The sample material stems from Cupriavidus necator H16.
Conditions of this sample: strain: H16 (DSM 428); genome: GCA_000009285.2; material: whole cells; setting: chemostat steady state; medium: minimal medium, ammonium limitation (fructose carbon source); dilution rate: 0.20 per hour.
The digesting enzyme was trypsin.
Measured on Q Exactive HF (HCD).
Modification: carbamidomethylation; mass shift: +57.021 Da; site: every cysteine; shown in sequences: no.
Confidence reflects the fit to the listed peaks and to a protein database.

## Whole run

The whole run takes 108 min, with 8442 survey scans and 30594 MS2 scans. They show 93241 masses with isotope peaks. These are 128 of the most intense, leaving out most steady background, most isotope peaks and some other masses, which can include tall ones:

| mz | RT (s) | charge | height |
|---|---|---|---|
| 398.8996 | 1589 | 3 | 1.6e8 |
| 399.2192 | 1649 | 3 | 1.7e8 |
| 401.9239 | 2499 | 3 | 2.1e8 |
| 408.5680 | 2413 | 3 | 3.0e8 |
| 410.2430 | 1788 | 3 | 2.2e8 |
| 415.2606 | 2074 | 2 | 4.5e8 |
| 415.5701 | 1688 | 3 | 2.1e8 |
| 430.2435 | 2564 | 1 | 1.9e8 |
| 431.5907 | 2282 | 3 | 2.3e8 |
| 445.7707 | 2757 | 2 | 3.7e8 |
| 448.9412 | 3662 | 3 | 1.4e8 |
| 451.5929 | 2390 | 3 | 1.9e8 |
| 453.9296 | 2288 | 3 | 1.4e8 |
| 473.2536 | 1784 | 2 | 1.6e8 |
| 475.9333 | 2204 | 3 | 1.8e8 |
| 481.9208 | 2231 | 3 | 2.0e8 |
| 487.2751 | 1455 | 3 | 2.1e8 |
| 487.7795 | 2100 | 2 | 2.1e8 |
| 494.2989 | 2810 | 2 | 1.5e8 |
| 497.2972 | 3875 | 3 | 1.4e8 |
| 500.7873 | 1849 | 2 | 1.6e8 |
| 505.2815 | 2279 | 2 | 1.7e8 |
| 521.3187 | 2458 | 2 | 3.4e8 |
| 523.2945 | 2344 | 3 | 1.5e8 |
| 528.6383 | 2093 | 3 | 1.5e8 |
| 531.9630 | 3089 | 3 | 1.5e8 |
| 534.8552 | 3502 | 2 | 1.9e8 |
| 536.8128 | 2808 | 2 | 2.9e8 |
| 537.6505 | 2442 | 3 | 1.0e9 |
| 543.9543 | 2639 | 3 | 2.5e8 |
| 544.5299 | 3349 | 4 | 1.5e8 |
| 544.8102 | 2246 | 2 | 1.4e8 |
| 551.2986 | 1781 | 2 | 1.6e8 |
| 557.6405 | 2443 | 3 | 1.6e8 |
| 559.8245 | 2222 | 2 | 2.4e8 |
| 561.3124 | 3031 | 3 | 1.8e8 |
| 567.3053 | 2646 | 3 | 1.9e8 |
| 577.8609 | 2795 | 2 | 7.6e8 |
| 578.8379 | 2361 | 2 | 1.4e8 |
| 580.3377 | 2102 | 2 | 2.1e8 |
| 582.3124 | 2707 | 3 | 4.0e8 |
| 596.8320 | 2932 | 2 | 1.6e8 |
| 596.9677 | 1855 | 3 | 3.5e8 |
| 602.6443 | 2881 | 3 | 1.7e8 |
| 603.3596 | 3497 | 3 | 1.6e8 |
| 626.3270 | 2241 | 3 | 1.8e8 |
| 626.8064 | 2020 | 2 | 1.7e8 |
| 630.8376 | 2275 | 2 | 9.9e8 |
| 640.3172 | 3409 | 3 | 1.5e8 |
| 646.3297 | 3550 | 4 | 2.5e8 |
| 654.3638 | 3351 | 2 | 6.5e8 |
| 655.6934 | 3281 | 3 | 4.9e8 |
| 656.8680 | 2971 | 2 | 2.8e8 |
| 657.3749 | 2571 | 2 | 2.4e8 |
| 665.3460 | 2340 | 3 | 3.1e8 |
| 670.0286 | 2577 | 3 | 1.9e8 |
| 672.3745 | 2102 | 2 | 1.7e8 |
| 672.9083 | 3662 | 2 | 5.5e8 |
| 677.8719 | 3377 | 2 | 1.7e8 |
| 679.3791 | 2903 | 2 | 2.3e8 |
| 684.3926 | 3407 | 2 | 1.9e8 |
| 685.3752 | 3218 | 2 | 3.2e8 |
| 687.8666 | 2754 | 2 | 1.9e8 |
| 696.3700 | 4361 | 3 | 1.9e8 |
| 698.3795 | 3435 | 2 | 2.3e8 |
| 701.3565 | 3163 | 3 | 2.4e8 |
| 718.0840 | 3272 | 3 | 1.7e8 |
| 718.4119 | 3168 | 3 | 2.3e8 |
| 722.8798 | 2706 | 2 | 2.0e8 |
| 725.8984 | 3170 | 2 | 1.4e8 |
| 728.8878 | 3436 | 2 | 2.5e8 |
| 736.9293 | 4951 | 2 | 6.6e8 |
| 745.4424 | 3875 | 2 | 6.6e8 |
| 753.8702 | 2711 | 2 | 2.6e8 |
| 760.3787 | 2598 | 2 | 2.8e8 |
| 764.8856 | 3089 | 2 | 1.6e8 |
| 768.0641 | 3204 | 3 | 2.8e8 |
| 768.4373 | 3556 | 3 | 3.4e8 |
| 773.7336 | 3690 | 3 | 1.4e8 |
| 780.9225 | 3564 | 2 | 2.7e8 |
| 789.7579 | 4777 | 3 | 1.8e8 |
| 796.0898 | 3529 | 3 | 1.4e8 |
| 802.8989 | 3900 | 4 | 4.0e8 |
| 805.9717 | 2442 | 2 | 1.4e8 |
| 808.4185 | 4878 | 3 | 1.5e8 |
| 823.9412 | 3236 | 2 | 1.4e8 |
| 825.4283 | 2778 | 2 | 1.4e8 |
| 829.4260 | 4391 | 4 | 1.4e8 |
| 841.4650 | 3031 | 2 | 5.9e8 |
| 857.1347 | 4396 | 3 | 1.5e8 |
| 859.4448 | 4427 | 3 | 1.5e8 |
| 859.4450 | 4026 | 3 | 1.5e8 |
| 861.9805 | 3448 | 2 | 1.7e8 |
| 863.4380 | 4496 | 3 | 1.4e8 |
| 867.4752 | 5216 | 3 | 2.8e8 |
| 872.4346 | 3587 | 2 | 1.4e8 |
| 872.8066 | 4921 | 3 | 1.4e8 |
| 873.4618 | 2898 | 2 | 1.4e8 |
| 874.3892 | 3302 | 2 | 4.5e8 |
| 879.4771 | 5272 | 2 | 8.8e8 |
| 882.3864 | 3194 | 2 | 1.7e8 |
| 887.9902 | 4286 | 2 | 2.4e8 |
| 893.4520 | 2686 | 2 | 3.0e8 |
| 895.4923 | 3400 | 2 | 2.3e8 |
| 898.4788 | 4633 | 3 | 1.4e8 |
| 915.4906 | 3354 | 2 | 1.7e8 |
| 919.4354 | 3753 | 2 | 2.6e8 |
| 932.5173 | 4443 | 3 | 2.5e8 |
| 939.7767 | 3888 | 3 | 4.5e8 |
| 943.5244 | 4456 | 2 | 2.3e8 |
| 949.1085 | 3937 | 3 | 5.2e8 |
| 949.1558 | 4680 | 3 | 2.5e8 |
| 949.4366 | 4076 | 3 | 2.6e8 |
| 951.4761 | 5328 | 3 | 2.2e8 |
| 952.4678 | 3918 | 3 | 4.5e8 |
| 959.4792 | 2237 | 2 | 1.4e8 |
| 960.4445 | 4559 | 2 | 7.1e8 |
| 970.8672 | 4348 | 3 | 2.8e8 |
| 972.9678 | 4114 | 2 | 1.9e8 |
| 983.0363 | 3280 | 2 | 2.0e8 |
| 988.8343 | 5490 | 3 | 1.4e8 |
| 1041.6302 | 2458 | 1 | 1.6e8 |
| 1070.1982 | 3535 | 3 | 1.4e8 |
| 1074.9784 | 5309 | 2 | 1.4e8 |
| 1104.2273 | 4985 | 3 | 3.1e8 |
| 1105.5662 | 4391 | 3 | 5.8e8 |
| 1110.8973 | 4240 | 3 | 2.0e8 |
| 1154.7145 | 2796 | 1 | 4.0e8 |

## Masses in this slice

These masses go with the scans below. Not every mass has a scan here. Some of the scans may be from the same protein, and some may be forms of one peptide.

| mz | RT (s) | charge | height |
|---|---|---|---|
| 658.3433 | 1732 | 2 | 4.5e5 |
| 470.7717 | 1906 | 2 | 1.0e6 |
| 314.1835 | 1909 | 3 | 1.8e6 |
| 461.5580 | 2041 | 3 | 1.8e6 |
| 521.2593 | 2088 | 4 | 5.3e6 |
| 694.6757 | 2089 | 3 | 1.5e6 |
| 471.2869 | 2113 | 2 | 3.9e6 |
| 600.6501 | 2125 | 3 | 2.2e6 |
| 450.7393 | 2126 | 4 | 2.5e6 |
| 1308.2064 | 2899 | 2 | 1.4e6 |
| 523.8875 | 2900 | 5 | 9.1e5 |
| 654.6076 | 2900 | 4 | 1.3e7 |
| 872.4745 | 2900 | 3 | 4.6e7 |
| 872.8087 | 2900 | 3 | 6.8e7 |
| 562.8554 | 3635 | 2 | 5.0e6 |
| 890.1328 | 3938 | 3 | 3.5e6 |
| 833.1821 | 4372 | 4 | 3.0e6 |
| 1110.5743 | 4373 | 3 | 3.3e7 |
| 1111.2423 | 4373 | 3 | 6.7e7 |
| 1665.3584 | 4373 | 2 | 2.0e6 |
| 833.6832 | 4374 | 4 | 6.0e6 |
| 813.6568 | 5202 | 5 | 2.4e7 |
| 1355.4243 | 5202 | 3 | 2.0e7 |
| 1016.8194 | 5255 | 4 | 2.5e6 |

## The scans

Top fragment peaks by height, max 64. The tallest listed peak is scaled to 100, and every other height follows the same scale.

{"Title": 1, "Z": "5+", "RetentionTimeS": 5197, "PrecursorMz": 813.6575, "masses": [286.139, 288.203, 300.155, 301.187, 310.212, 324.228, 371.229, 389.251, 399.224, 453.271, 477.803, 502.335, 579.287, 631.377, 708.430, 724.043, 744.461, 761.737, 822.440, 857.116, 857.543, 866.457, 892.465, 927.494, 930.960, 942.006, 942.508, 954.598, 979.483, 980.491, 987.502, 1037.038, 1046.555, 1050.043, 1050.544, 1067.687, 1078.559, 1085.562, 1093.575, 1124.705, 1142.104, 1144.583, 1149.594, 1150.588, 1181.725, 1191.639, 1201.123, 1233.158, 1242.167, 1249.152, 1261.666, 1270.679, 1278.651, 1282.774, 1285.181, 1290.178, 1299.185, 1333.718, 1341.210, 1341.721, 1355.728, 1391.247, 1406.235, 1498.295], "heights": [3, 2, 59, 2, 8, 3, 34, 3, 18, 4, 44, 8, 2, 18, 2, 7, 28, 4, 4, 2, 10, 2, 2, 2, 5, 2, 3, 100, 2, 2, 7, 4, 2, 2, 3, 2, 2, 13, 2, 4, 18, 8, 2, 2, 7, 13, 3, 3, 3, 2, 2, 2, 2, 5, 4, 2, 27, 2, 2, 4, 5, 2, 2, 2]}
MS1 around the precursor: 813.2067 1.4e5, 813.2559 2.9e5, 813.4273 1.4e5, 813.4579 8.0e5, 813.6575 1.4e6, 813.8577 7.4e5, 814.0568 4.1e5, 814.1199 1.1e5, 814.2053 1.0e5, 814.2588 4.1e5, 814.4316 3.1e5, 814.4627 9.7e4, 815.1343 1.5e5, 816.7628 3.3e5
Annotation: y2 +LR (288.20), y3 +T (389.25), y4 +I (502.34), y5 +E (631.38), y6 +L (744.46), y7 +L (857.54), y8 +P (954.60), y8++ (477.80), y9 +L (1067.69), y10 +G (1124.71), y11 +G (1181.73), y12 +T (1282.77), b3 +LAD (300.16), b4 +V (399.22), b7 +PVI (708.43), b23++ (1249.15), b25++ +AL (1341.21), b26+++ +V (927.49), b29++ +TGG (1498.30), a4 (371.23), int. ADV (286.14), int. PVI (310.21), int. LPL (324.23), int. PLLE (453.27), b25++ isotope (1341.72)
Sequence: LADVPVIPVLEFHSVDEALHVSEALVTGGLPLLEITLR at M+2
Probability: 90%
Alternative assignments: n/a

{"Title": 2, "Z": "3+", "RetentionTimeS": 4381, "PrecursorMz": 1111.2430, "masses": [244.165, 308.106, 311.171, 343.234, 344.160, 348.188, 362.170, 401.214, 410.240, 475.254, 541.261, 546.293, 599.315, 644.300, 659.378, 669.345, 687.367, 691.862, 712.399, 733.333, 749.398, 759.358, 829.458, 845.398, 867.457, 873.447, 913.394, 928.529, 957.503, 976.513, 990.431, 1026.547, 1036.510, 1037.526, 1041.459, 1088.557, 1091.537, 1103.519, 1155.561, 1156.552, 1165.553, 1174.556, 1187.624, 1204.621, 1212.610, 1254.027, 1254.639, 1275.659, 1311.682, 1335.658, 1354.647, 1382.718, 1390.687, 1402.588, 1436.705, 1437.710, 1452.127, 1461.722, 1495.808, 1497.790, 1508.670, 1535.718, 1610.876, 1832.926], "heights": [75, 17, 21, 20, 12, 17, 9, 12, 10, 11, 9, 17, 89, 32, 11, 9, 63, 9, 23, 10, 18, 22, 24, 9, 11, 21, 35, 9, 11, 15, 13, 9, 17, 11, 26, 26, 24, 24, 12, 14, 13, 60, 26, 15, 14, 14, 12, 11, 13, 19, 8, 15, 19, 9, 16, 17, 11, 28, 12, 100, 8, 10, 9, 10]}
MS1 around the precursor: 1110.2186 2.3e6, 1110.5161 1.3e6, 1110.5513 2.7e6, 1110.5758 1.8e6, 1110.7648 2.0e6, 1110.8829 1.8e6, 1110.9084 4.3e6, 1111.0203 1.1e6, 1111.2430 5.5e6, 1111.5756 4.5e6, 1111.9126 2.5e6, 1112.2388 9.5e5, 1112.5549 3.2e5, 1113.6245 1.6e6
Annotation: y2 +PK (244.17), y3 +V (343.23), y8 (829.46), y9 +V (928.53), y10 +C (1088.56), y11 +V (1187.62), y14 +PNV (1497.79), y14++ (749.40), y15 +L (1610.88), b2 +FC (308.11), b7 (733.33), b10 +DAA (990.43), b11 +L (1103.52), b12 +A (1174.56), b15 +PTY (1535.72), b18 +LAL (1832.93), y13-H2O (1382.72), y13-H2O++ (691.86), b12-H2O (1156.55), b14-H2O (1354.65), int. PNV (311.17), int. PTY-H2O (344.16), int. PTY (362.17), int. PNVV (410.24), int. PTYL (475.25), int. PTGGID (541.26), int. PTYLA (546.29), int. PTYLAL (659.38)
Sequence: FCPTGGIDAALAPTYLALPNVVCVGGSWVVPK at M+2
Probability: 90%
Alternative assignments: n/a

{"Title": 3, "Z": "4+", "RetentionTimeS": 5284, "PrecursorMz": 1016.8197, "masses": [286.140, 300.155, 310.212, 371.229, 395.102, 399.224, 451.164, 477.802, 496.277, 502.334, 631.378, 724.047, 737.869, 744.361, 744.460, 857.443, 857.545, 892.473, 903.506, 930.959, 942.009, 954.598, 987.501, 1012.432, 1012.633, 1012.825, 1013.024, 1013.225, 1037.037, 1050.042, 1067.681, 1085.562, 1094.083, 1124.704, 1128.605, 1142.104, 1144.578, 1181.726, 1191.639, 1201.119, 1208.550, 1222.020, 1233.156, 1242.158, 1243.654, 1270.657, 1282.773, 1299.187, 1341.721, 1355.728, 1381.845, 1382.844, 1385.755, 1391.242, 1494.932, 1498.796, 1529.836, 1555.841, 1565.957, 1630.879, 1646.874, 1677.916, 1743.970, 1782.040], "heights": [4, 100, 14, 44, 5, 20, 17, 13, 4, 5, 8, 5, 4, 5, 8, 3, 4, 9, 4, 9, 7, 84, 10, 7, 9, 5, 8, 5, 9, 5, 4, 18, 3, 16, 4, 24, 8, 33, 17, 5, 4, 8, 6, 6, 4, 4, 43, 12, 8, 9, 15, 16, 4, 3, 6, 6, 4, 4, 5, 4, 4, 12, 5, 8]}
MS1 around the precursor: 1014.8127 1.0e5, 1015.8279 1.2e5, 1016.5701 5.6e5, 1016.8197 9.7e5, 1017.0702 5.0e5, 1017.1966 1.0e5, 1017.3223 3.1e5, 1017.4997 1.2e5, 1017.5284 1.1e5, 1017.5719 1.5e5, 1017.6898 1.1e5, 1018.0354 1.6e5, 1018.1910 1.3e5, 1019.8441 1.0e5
Annotation: y4 (502.33), y5 +E (631.38), y6 +L (744.46), y7 +L (857.55), y8 +P (954.60), y8++ (477.80), y9 +L (1067.68), y10 +G (1124.70), y11 +G (1181.73), y12 +T (1282.77), y13 +V (1381.85), y14 +L (1494.93), y15 +A (1565.96), y17 +SE (1782.04), y31++ (1677.92), y34+++ +PVI (1222.02), b3 +LAD (300.16), b4 +V (399.22), b5 +P (496.28), a4 (371.23), int. ADV (286.14), int. PVI (310.21), y13 isotope (1382.84)
Sequence: LADVPVIPVLEFHSVDEALHVSEALVTGGLPLLEITLR at M+2
Probability: 90%
Alternative assignments: n/a

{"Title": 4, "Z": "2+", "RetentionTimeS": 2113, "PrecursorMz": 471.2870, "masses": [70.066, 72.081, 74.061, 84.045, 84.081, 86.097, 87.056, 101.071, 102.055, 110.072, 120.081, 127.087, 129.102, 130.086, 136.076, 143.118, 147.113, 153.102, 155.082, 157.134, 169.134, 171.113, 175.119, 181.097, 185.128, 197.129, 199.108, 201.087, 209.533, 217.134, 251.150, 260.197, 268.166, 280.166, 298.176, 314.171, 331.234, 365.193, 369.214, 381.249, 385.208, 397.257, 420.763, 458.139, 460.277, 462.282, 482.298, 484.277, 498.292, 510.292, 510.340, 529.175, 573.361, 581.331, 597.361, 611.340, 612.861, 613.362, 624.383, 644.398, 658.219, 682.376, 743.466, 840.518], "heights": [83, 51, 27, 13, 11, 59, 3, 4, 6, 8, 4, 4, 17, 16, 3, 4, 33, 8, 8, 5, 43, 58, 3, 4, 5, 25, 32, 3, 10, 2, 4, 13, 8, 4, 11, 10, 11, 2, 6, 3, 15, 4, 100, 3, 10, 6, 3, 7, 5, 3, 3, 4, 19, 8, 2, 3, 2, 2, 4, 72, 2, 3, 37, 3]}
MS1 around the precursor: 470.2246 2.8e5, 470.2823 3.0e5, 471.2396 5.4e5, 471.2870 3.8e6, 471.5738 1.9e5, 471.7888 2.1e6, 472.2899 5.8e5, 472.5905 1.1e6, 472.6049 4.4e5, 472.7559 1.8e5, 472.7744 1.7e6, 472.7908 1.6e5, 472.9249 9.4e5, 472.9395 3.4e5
Annotation: y1 +K (147.11), y2 +I (260.20), y3 +A (331.23), y4 +E (460.28), y5 +L (573.36), y6 +A (644.40), y7 +V (743.47), y8 +P (840.52), y8++ (420.76), b2 +TP (199.11), b3 +V (298.18), b4 +A (369.21), b5 +L (482.30), b6 +E (611.34), b7 +A (682.38), y1-H2O (129.10), y1-NH3 (130.09), b2-H2O (181.10), b3-H2O (280.17), a1 (74.06), a2 (171.11), parent-H2O++ (462.28), int. AL-CO (157.13), int. PV-CO (169.13), int. AL (185.13), int. PV (197.13), int. EA (201.09), int. PVA (268.17), int. ALE (314.17), int. PVAL (381.25), int. ALEA (385.21), int. PVALE (510.29), int. PVALEA (581.33), imm. P (70.07), imm. V (72.08), imm. E-H2O (84.05), imm. K-NH3 (84.08), imm. L/I (86.10), imm. E (102.06)
Sequence: TPVALEAIK
Probability: 99%
Alternative assignments: n/a

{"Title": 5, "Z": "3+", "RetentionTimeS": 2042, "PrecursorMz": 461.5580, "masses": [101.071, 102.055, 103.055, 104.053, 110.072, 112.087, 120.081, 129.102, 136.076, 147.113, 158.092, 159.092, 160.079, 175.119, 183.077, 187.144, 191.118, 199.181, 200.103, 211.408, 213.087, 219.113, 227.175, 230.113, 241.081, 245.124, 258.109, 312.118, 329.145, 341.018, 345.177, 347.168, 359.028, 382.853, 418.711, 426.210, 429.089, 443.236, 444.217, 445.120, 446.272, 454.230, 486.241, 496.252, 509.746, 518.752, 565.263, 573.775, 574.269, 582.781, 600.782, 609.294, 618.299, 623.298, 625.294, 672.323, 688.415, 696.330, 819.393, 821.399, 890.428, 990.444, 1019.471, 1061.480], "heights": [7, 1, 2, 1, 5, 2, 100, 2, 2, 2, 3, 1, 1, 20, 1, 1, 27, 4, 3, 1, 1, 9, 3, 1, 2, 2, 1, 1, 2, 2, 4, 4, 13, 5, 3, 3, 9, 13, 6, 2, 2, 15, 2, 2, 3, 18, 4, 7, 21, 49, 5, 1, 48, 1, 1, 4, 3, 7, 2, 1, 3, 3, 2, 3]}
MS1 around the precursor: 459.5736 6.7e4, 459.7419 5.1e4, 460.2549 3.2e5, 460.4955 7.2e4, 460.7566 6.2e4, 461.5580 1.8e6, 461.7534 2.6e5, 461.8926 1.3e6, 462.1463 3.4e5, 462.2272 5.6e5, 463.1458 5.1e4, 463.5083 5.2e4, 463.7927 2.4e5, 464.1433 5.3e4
Annotation: y1 +R (175.12), y5++ (345.18), y6++ +F (418.71), y7++ +A (454.23), y9++ +QE (582.78), y10++ +A (618.30), b2 +FA (219.11), b3 +Q (347.17), b8++ (518.75), y1-NH3 (158.09), y4-NH3 (486.24), y5-NH3 (672.32), y6-NH3 (819.39), y7-NH3 (890.43), y9-H2O++ (573.78), y9-NH3++ (574.27), y10-H2O++ (609.29), b8-NH3 (1019.47), b8-H2O++ (509.75), a2 (191.12), int. AQ (200.10), int. QE-CO (230.11), int. QE (258.11), int. AQE (329.15), imm. Q (101.07), imm. E (102.06), imm. R-NH3 (112.09), imm. F (120.08), imm. W (159.09)
Sequence: FAQEAFWRGDR
Probability: 99%
Alternative assignments: n/a

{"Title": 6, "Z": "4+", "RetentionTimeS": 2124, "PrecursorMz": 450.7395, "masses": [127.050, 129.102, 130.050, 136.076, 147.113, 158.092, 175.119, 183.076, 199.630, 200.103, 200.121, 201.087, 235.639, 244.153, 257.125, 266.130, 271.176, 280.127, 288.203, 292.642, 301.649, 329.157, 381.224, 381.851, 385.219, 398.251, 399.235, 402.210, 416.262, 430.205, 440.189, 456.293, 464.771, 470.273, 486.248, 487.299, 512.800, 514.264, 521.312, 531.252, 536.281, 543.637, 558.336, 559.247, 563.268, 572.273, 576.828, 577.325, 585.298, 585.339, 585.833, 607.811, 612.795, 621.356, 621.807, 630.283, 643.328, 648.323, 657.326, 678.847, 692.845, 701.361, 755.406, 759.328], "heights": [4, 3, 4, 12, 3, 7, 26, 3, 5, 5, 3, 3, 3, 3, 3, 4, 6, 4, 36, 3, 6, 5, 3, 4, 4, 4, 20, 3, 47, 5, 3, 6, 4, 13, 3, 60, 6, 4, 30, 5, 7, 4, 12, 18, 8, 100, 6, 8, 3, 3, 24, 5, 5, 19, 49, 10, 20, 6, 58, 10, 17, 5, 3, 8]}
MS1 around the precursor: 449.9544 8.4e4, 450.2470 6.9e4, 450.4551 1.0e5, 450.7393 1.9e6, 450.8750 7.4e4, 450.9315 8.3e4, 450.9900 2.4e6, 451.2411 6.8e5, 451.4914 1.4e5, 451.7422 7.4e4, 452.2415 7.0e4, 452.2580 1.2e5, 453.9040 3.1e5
Annotation: y1 +R (175.12), y2 +L (288.20), y3 +Q (416.26), y4 +A (487.30), y4++ (244.15), y5 +A (558.34), y8++ +RDV (464.77), y9++ +L (521.31), y10++ +E (585.83), y11++ +A (621.36), b3 +GDR (329.16), b4 +T (430.21), b5 +E (559.25), b5++ (280.13), b6 +A (630.28), b7 +E (759.33), b10++ +LRD (572.27), b10+++ (381.85), b11++ +V (621.81), b12++ +A (657.33), b13++ +A (692.85), y1-NH3 (158.09), y2-NH3 (271.18), y3-H2O (398.25), y3-NH3 (399.24), y3-NH3++ (200.12), y4-NH3 (470.27), y4-NH3++ (235.64), y7-NH3 (755.41), y9-NH3++ (512.80), y10-H2O++ (576.83), y10-NH3++ (577.33), b10-H2O++ (563.27), b12-H2O++ (648.32), a4 (402.21), a5 (531.25), int. EA-H2O (183.08), int. AQ (200.10), int. EA (201.09), int. LRD (385.22), int. ELRD (514.26)
Sequence: GDRTEAELRDVAAQLR
Probability: 99%
Alternative assignments: n/a

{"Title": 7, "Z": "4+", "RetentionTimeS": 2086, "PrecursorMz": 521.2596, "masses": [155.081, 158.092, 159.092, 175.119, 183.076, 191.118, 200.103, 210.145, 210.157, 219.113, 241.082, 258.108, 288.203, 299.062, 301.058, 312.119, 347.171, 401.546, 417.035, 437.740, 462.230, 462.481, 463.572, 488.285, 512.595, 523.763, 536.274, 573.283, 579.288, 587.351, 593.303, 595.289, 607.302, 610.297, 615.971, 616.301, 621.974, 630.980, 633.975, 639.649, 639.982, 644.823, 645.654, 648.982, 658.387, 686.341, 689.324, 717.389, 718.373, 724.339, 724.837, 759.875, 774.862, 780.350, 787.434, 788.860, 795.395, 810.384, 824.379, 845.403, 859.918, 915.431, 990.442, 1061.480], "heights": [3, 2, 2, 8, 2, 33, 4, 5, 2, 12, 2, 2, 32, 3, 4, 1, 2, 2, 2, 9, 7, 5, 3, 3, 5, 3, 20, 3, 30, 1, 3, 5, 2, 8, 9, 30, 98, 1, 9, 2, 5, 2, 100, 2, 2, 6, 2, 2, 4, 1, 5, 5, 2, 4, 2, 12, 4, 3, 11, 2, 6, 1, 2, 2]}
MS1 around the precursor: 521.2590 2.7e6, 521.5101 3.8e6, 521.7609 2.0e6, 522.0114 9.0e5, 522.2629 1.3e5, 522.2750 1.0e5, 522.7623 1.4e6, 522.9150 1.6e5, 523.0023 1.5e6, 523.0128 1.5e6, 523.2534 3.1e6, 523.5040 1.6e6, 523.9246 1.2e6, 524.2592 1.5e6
Relative to scan 5, this peptide measures about 699.36 Da heavier. Shared peaks include scan 5's b2, b3 and y1.
Annotation: y1 +R (175.12), y2 +L (288.20), y4 +AE (488.29), y6 +TE (718.37), y7++ +R (437.74), y9++ +GD (523.76), y10+++ +R (401.55), y11+++ +W (463.57), y12+++ +F (512.60), y13+++ +A (536.27), y14+++ +E (579.29), y15+++ +Q (621.97), y16+++ +A (645.65), b2 +FA (219.11), b3 +Q (347.17), y1-NH3 (158.09), y10-NH3++ (593.30), y11-NH3++ (686.34), y12-NH3++ (759.88), y13-NH3++ (795.40), y14-NH3++ (859.92), b12-NH3++ (724.84), b13-H2O++ (788.86), b14-H2O++ (824.38), a2 (191.12), int. AQ (200.10), int. QE (258.11), imm. W (159.09)
Sequence: FAQEAFWRGDRTEAELR
Probability: 98%
Alternative assignments: n/a

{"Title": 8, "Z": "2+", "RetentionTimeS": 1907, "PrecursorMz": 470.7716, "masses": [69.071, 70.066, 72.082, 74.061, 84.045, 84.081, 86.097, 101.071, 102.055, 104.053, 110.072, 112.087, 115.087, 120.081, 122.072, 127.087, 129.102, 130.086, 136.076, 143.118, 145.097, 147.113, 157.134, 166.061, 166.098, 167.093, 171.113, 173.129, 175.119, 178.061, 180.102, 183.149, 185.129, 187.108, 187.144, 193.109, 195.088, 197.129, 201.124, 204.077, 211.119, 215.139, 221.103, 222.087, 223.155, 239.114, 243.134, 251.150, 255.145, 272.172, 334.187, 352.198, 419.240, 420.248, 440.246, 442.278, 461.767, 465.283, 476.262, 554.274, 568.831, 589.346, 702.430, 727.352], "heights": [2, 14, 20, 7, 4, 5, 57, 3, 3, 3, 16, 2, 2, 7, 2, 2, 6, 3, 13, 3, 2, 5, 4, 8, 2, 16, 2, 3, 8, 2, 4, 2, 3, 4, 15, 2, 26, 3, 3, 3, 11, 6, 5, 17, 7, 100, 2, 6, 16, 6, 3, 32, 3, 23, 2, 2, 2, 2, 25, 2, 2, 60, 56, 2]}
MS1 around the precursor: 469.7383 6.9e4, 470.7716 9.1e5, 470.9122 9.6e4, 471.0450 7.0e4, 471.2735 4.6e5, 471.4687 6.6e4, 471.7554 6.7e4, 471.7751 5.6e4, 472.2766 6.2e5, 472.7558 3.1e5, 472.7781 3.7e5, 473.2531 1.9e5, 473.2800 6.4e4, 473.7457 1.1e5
Annotation: y1 +R (175.12), y2 +P (272.17), y3 +F (419.24), y4 +G (476.26), y5 +L (589.35), y6 +I (702.43), y7++ +H (420.25), b2 +TH (239.11), b3 +I (352.20), b4 +L (465.28), y2-NH3 (255.15), b2-H2O (221.10), b3-H2O (334.19), a1 (74.06), a2 (211.12), parent-H2O++ (461.77), int. LG-CO (143.12), int. LG (171.11), int. HI-CO (223.16), int. HI (251.15), imm. P (70.07), imm. L/I (86.10), imm. H (110.07), imm. R-NH3 (112.09), imm. F (120.08)
Sequence: THILGFPR
Probability: 99%
Alternative assignments: n/a

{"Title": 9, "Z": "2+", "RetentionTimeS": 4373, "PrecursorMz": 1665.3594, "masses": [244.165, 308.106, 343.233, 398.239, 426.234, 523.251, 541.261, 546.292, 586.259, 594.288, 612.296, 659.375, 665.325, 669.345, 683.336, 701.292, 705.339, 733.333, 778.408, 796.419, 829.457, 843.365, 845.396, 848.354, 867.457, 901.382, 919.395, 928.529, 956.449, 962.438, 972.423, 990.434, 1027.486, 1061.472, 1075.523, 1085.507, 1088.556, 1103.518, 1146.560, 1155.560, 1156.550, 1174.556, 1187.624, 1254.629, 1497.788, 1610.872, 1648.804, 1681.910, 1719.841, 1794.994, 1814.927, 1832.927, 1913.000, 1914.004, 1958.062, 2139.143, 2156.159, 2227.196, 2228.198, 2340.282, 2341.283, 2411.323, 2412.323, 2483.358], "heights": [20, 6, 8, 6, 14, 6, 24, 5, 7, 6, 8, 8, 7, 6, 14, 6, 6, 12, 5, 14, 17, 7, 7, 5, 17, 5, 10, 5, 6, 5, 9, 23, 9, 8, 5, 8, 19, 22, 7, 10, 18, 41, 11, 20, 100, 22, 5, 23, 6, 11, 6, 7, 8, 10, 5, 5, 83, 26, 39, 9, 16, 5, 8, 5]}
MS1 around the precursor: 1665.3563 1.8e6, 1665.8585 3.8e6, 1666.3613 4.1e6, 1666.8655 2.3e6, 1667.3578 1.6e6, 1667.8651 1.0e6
Annotation: y2 +PK (244.17), y3 +V (343.23), y8 (829.46), y9 +V (928.53), y10 +C (1088.56), y11 +V (1187.62), y14 +PNV (1497.79), y15 +L (1610.87), y16 +A (1681.91), y17 +L (1794.99), y18 +Y (1958.06), y20 +PT (2156.16), y21 +A (2227.20), y22 +L (2340.28), y23 +A (2411.32), b2 +FC (308.11), b7 (733.33), b8 +D (848.35), b9 +A (919.40), b10 +A (990.43), b11 +L (1103.52), b12 +A (1174.56), b16 (1648.80), b17 +A (1719.84), b18 +L (1832.93), y20-NH3 (2139.14), b9-H2O (901.38), b10-H2O (972.42), b11-H2O (1085.51), b12-H2O (1156.55), b18-H2O (1814.93), a7 (705.34), a10 (962.44), a11 (1075.52), a12 (1146.56), int. PTGGI (426.23), int. PTGGID (541.26), int. PTYLA (546.29), int. PTYLAL (659.38), y21 isotope (2228.20), y22 isotope (2341.28), y23 isotope (2412.32)
Sequence: FCPTGGIDAALAPTYLALPNVVCVGGSWVVPK
Probability: 99%
Alternative assignments: n/a

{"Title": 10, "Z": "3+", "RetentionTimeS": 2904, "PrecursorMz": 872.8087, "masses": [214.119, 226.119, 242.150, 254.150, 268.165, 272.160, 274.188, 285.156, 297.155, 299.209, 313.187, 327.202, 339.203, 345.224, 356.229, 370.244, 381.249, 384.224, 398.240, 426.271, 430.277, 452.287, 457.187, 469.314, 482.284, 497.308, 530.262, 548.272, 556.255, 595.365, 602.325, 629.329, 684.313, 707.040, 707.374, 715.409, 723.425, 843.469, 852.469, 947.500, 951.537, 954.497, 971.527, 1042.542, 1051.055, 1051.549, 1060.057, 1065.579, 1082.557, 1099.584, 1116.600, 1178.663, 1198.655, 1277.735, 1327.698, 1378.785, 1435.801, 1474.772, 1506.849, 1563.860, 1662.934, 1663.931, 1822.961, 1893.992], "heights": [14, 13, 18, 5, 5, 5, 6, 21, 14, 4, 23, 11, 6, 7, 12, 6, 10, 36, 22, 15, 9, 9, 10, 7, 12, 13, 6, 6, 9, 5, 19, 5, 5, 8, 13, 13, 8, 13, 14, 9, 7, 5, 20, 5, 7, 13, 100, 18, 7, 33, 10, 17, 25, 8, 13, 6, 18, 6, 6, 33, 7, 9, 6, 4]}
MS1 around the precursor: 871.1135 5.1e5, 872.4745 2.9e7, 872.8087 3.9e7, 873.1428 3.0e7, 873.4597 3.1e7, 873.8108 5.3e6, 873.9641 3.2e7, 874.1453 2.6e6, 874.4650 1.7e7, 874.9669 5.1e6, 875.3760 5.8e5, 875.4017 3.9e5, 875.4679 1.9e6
Annotation: y2 +VR (274.19), y3 +A (345.22), y4 +H (482.28), y5 +L (595.37), y6 +Q (723.43), y7 +E (852.47), y8 +V (951.54), y9 +N (1065.58), y10 +L (1178.66), y11 +V (1277.74), y12 +T (1378.79), y13 +G (1435.80), y14 +A (1506.85), y15 +G (1563.86), y16 +V (1662.93), y17 +C (1822.96), y18 +A (1893.99), y18++ (947.50), y20++ +PQ (1060.06), y21++ +L (1116.60), b3 +AVA (242.15), b4 +A (313.19), b5 +A (384.22), b6 +L (497.31), y20-H2O++ (1051.06), y20-NH3++ (1051.55), a5 (356.23), a6 (469.31), int. NV (214.12), int. PQ (226.12), int. VGAG (285.16), int. PQA (297.16), int. VLN (327.20), int. LPQ (339.20), int. VLNV (426.27), int. PQAC (457.19), int. PQACV (556.26), y16 isotope (1663.93)
Sequence: AVAAALPQACVGAGTVLNVEQLHAVR at M+1
Probability: 99%
Alternative assignments: n/a

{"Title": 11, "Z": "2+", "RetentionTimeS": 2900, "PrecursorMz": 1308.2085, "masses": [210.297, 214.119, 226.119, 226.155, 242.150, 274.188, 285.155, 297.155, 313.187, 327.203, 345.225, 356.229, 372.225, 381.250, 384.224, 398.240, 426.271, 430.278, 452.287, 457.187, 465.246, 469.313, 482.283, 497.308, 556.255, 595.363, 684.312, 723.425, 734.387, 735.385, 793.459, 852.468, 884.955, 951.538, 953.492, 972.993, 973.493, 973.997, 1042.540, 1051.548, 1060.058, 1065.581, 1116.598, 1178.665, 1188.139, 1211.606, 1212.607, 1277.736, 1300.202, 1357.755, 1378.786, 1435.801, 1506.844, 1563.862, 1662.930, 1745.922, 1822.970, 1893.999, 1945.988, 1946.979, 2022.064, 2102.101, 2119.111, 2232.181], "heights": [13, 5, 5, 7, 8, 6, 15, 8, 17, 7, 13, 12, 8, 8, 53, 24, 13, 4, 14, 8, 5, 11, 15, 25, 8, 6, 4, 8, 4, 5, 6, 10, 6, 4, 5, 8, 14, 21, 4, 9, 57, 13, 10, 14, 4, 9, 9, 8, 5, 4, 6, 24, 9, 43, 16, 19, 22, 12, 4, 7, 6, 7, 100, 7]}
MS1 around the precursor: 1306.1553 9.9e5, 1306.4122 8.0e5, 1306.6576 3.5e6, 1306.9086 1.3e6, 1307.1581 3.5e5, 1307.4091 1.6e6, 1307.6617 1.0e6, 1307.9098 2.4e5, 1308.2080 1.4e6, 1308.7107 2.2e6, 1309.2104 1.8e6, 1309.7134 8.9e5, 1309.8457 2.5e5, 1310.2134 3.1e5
Annotation: y2 +VR (274.19), y3 +A (345.23), y4 +H (482.28), y5 +L (595.36), y6 +Q (723.43), y7 +E (852.47), y8 +V (951.54), y9 +N (1065.58), y10 +L (1178.67), y11 +V (1277.74), y12 +T (1378.79), y13 +G (1435.80), y14 +A (1506.84), y15 +G (1563.86), y16 +V (1662.93), y17 +C (1822.97), y18 +A (1894.00), y19 +Q (2022.06), y20 +P (2119.11), y20++ (1060.06), y21 +L (2232.18), y21++ (1116.60), b3 +AVA (242.15), b4 +A (313.19), b5 +A (384.22), b6 +L (497.31), b9 +PQA (793.46), b10 +C (953.49), y20-NH3++ (1051.55), a5 (356.23), a6 (469.31), int. NV (214.12), int. PQ (226.12), int. VGAG (285.16), int. PQA (297.16), int. VLN (327.20), int. VLNV (426.27), int. PQAC (457.19), int. PQACV (556.26)
Sequence: AVAAALPQACVGAGTVLNVEQLHAVR
Probability: 99%
Alternative assignments: n/a

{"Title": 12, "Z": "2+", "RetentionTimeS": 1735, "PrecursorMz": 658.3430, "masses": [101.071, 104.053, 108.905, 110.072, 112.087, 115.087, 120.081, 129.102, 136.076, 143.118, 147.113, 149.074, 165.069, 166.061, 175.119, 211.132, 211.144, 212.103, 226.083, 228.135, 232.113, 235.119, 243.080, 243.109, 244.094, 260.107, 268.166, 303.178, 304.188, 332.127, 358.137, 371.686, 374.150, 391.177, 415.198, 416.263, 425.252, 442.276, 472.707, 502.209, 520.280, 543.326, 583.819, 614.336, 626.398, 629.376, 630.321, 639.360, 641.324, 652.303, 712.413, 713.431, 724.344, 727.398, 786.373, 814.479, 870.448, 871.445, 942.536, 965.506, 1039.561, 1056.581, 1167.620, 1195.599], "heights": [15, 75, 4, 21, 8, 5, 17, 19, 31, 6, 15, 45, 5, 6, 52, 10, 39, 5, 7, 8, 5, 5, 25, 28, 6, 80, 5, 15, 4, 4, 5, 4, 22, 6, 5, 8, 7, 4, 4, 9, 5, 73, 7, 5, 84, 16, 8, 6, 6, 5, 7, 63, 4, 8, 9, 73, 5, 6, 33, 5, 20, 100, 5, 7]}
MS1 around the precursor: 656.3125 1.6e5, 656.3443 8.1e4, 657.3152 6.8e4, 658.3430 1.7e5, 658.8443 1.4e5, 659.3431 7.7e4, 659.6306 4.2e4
Annotation: y1 +R (175.12), y2 +Q (303.18), y3 +L (416.26), y5 +PL (626.40), y6 +S (713.43), y7 +T (814.48), y8 +Q (942.54), y9 +N (1056.58), b2 +MQ (260.11), b3 +N (374.15), b4 +Q (502.21), y9-NH3 (1039.56), y9-NH3++ (520.28), y10-NH3 (1167.62), y10-H2O++ (583.82), b2-NH3 (243.08), a2 (232.11), int. PL (211.14), int. QN (243.11), imm. Q (101.07), imm. M (104.05), imm. R-NH3 (112.09)
Sequence: MQNQTSPLLQR
Probability: 99%
Alternative assignments: n/a

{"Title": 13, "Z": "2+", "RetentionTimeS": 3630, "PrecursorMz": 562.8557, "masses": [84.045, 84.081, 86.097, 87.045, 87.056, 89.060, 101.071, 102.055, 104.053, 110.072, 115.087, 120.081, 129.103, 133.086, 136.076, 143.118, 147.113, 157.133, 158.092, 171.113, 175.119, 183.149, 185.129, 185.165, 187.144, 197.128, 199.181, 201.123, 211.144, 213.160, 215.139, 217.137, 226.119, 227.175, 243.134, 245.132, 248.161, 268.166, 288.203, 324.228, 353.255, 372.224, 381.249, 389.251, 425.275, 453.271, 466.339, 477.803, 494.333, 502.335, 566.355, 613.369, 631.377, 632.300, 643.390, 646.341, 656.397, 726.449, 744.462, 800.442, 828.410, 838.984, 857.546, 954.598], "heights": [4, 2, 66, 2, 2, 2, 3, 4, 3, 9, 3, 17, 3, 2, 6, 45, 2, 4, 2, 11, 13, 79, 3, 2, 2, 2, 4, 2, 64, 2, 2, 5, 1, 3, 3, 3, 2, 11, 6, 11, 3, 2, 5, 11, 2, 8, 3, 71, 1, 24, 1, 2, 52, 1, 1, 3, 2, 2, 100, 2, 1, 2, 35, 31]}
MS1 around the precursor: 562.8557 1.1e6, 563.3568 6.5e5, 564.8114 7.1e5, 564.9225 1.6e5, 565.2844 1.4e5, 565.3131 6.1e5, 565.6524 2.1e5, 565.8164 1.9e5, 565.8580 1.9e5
Annotation: y1 +R (175.12), y2 +L (288.20), y3 +T (389.25), y4 +I (502.34), y5 +E (631.38), y6 +L (744.46), y7 +L (857.55), y8 +P (954.60), y8++ (477.80), b2 +GL (171.11), b3 +P (268.17), b4 +L (381.25), b5 +L (494.33), y1-NH3 (158.09), y3-NH3 (372.22), y5-H2O (613.37), y6-H2O (726.45), a2 (143.12), a4 (353.26), a5 (466.34), int. LP-CO (183.15), int. IT-CO (187.14), int. IT-H2O (197.13), int. LL-CO (199.18), int. LP (211.14), int. IT (215.14), int. LL (227.18), int. LE (243.13), int. LPL (324.23), int. PLLE (453.27), int. PLLEI (566.36), imm. E-H2O (84.05), imm. L/I (86.10), imm. E (102.06)
Sequence: GLPLLEITLR
Probability: 99%
Alternative assignments: n/a

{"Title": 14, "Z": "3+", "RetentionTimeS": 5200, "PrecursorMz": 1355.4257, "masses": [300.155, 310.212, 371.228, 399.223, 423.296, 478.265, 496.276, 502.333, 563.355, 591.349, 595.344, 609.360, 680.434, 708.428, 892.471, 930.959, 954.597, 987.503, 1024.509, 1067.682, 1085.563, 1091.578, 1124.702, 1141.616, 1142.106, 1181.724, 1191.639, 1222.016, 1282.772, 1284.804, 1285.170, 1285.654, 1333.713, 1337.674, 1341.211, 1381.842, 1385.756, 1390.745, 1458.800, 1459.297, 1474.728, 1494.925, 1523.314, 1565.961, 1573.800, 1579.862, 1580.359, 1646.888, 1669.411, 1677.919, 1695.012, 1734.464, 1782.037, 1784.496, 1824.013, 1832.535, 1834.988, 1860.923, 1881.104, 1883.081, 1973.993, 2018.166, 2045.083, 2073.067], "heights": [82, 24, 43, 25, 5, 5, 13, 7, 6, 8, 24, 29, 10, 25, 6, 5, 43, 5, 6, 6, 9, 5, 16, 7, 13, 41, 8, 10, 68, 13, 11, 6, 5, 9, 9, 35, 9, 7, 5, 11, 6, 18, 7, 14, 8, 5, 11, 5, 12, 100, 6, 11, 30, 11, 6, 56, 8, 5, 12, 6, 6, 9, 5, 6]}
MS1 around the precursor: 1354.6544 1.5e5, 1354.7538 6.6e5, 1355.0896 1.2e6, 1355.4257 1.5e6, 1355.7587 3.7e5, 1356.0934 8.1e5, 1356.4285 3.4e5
Annotation: y4 (502.33), y8 (954.60), y9 +L (1067.68), y10 +G (1124.70), y11 +G (1181.72), y12 +T (1282.77), y13 +V (1381.84), y14 +L (1494.93), y15 +A (1565.96), y16 +E (1695.01), y17 +S (1782.04), y18 +V (1881.10), y19 +H (2018.17), y27++ (1458.80), y28++ +E (1523.31), y29++ +L (1579.86), y31++ +PV (1677.92), y32++ +I (1734.46), y34++ +PV (1832.54), b3 +LAD (300.16), b4 +V (399.22), b5 +P (496.28), b6 +V (595.34), b7 +I (708.43), b19 (2045.08), b20++ +H (1091.58), b25++ (1341.21), b26++ +V (1390.75), y31-NH3++ (1669.41), y34-NH3++ (1824.01), b5-H2O (478.27), a4 (371.23), a7 (680.43), int. PVI (310.21), int. IPVL (423.30), y27++ isotope (1459.30), y29++ isotope (1580.36)
Sequence: LADVPVIPVLEFHSVDEALHVSEALVTGGLPLLEITLR at M+2
Probability: 99%
Alternative assignments: n/a

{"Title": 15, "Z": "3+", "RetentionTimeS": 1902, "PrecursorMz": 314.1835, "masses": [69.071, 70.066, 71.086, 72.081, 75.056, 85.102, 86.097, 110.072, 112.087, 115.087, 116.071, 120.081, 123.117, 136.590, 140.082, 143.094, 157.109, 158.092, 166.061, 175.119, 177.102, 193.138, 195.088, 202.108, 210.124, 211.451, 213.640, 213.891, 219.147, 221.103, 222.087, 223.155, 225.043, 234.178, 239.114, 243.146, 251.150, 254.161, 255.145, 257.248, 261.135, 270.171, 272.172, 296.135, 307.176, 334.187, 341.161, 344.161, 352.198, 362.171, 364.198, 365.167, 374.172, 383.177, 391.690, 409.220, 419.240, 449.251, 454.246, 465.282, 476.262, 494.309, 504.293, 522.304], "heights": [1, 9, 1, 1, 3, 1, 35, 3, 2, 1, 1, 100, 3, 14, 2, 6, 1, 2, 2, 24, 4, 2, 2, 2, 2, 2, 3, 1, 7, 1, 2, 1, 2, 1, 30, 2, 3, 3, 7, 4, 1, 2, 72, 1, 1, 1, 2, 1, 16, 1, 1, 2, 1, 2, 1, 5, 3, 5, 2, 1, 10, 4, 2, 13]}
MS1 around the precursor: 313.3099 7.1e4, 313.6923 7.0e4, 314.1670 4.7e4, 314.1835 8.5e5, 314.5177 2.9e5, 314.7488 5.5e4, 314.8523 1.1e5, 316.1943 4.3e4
The same neutral mass as scan 8, at another charge and at about the same time. Shared peaks include scan 8's b2, b3, b4, y1, y2, y3 and y4.
Annotation: y1 +R (175.12), y2 +P (272.17), y2++ (136.59), y3 +F (419.24), y3++ (210.12), y4 +G (476.26), b2 +TH (239.11), b3 +I (352.20), b4 +L (465.28), b5 +G (522.30), y1-H2O (157.11), y1-NH3 (158.09), y2-H2O (254.16), y2-NH3 (255.15), b2-H2O (221.10), b3-H2O (334.19), b5-H2O (504.29), a5 (494.31), int. HI-CO (223.16), int. HI (251.15), imm. P (70.07), imm. L/I (86.10), imm. H (110.07), imm. R-NH3 (112.09), imm. F (120.08)
Sequence: THILGFPR
Probability: 99%
Alternative assignments: n/a

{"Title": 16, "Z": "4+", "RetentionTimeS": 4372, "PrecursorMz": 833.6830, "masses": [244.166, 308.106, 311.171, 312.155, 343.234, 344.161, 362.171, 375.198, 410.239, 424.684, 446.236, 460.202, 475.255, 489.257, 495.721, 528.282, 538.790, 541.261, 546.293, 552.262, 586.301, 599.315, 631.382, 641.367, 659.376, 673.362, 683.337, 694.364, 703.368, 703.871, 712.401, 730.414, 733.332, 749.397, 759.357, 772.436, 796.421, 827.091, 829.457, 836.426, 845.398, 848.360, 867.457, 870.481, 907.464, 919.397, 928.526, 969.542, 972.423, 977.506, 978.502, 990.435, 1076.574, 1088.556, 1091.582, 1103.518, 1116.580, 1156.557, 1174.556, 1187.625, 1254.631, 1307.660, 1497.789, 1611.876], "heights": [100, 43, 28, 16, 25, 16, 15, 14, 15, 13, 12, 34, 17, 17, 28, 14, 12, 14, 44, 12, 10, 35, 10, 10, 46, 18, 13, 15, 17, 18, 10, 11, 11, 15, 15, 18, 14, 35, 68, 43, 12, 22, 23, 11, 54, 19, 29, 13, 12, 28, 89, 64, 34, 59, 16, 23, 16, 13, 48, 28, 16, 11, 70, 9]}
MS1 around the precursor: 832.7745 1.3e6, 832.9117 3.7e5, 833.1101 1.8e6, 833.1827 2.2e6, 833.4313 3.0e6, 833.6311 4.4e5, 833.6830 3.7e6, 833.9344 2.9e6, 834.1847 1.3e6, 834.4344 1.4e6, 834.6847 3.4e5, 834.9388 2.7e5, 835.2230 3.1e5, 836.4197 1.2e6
Annotation: y2 +PK (244.17), y3 +V (343.23), y7 (772.44), y8 +G (829.46), y9 +V (928.53), y10 +C (1088.56), y11 +V (1187.63), y14 +PNV (1497.79), y14++ (749.40), b2 +FC (308.11), b7 (733.33), b8 +D (848.36), b9 +A (919.40), b10 +A (990.44), b11 +L (1103.52), b12 +A (1174.56), b10-H2O (972.42), int. PNV (311.17), int. PTY-H2O (344.16), int. PTY (362.17), int. PNVV (410.24), int. PTYL (475.26), int. PTGGID (541.26), int. PTYLA (546.29), int. PTYLAL (659.38)
Sequence: FCPTGGIDAALAPTYLALPNVVCVGGSWVVPK at M+2
Probability: 90%
Alternative assignments: n/a

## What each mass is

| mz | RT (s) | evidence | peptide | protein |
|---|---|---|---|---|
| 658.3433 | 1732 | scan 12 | MQNQTSPLLQR | eda |
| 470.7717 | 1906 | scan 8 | THILGFPR | metE |
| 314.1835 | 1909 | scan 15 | THILGFPR | metE |
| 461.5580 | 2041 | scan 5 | FAQEAFWRGDR | metE |
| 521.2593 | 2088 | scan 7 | FAQEAFWRGDRTEAELR | metE |
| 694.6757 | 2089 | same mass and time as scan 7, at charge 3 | FAQEAFWRGDRTEAELR | metE |
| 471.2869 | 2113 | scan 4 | TPVALEAIK | eda |
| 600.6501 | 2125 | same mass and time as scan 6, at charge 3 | GDRTEAELRDVAAQLR | metE |
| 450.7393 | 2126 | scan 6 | GDRTEAELRDVAAQLR | metE |
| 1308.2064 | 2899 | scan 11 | AVAAALPQACVGAGTVLNVEQLHAVR | eda |
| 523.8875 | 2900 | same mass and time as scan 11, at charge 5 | AVAAALPQACVGAGTVLNVEQLHAVR | eda |
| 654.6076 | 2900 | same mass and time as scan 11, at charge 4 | AVAAALPQACVGAGTVLNVEQLHAVR | eda |
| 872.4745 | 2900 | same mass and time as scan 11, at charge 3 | AVAAALPQACVGAGTVLNVEQLHAVR | eda |
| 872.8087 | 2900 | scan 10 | AVAAALPQACVGAGTVLNVEQLHAVR at M+1 | eda |
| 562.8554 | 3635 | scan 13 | GLPLLEITLR | eda |
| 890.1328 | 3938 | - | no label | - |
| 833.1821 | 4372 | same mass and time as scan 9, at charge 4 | FCPTGGIDAALAPTYLALPNVVCVGGSWVVPK | eda |
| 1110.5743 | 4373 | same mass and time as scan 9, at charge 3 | FCPTGGIDAALAPTYLALPNVVCVGGSWVVPK | eda |
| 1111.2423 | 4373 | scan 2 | FCPTGGIDAALAPTYLALPNVVCVGGSWVVPK at M+2 | eda |
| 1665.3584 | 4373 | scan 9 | FCPTGGIDAALAPTYLALPNVVCVGGSWVVPK | eda |
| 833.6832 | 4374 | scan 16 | FCPTGGIDAALAPTYLALPNVVCVGGSWVVPK at M+2 | eda |
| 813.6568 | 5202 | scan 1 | LADVPVIPVLEFHSVDEALHVSEALVTGGLPLLEITLR at M+2 | eda |
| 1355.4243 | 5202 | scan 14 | LADVPVIPVLEFHSVDEALHVSEALVTGGLPLLEITLR at M+2 | eda |
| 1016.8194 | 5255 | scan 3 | LADVPVIPVLEFHSVDEALHVSEALVTGGLPLLEITLR at M+2 | eda |

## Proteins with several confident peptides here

- Scans 1, 2, 3, 4, 9, 10, 11, 12, 13, 14 and 16: 6 peptides of 2-dehydro-3-deoxy-phosphogluconate aldolase (eda, Q0K1X1). These scans cover residues 1-84 and 158-189 of its 214 residues.
- Scans 5, 6, 7, 8 and 15: 4 peptides of 5-methyltetrahydropteroyltriglutamate--homocysteine methyltransferase (metE, Q0K0V6). These scans cover residues 4-11 and 20-43 of its 792 residues.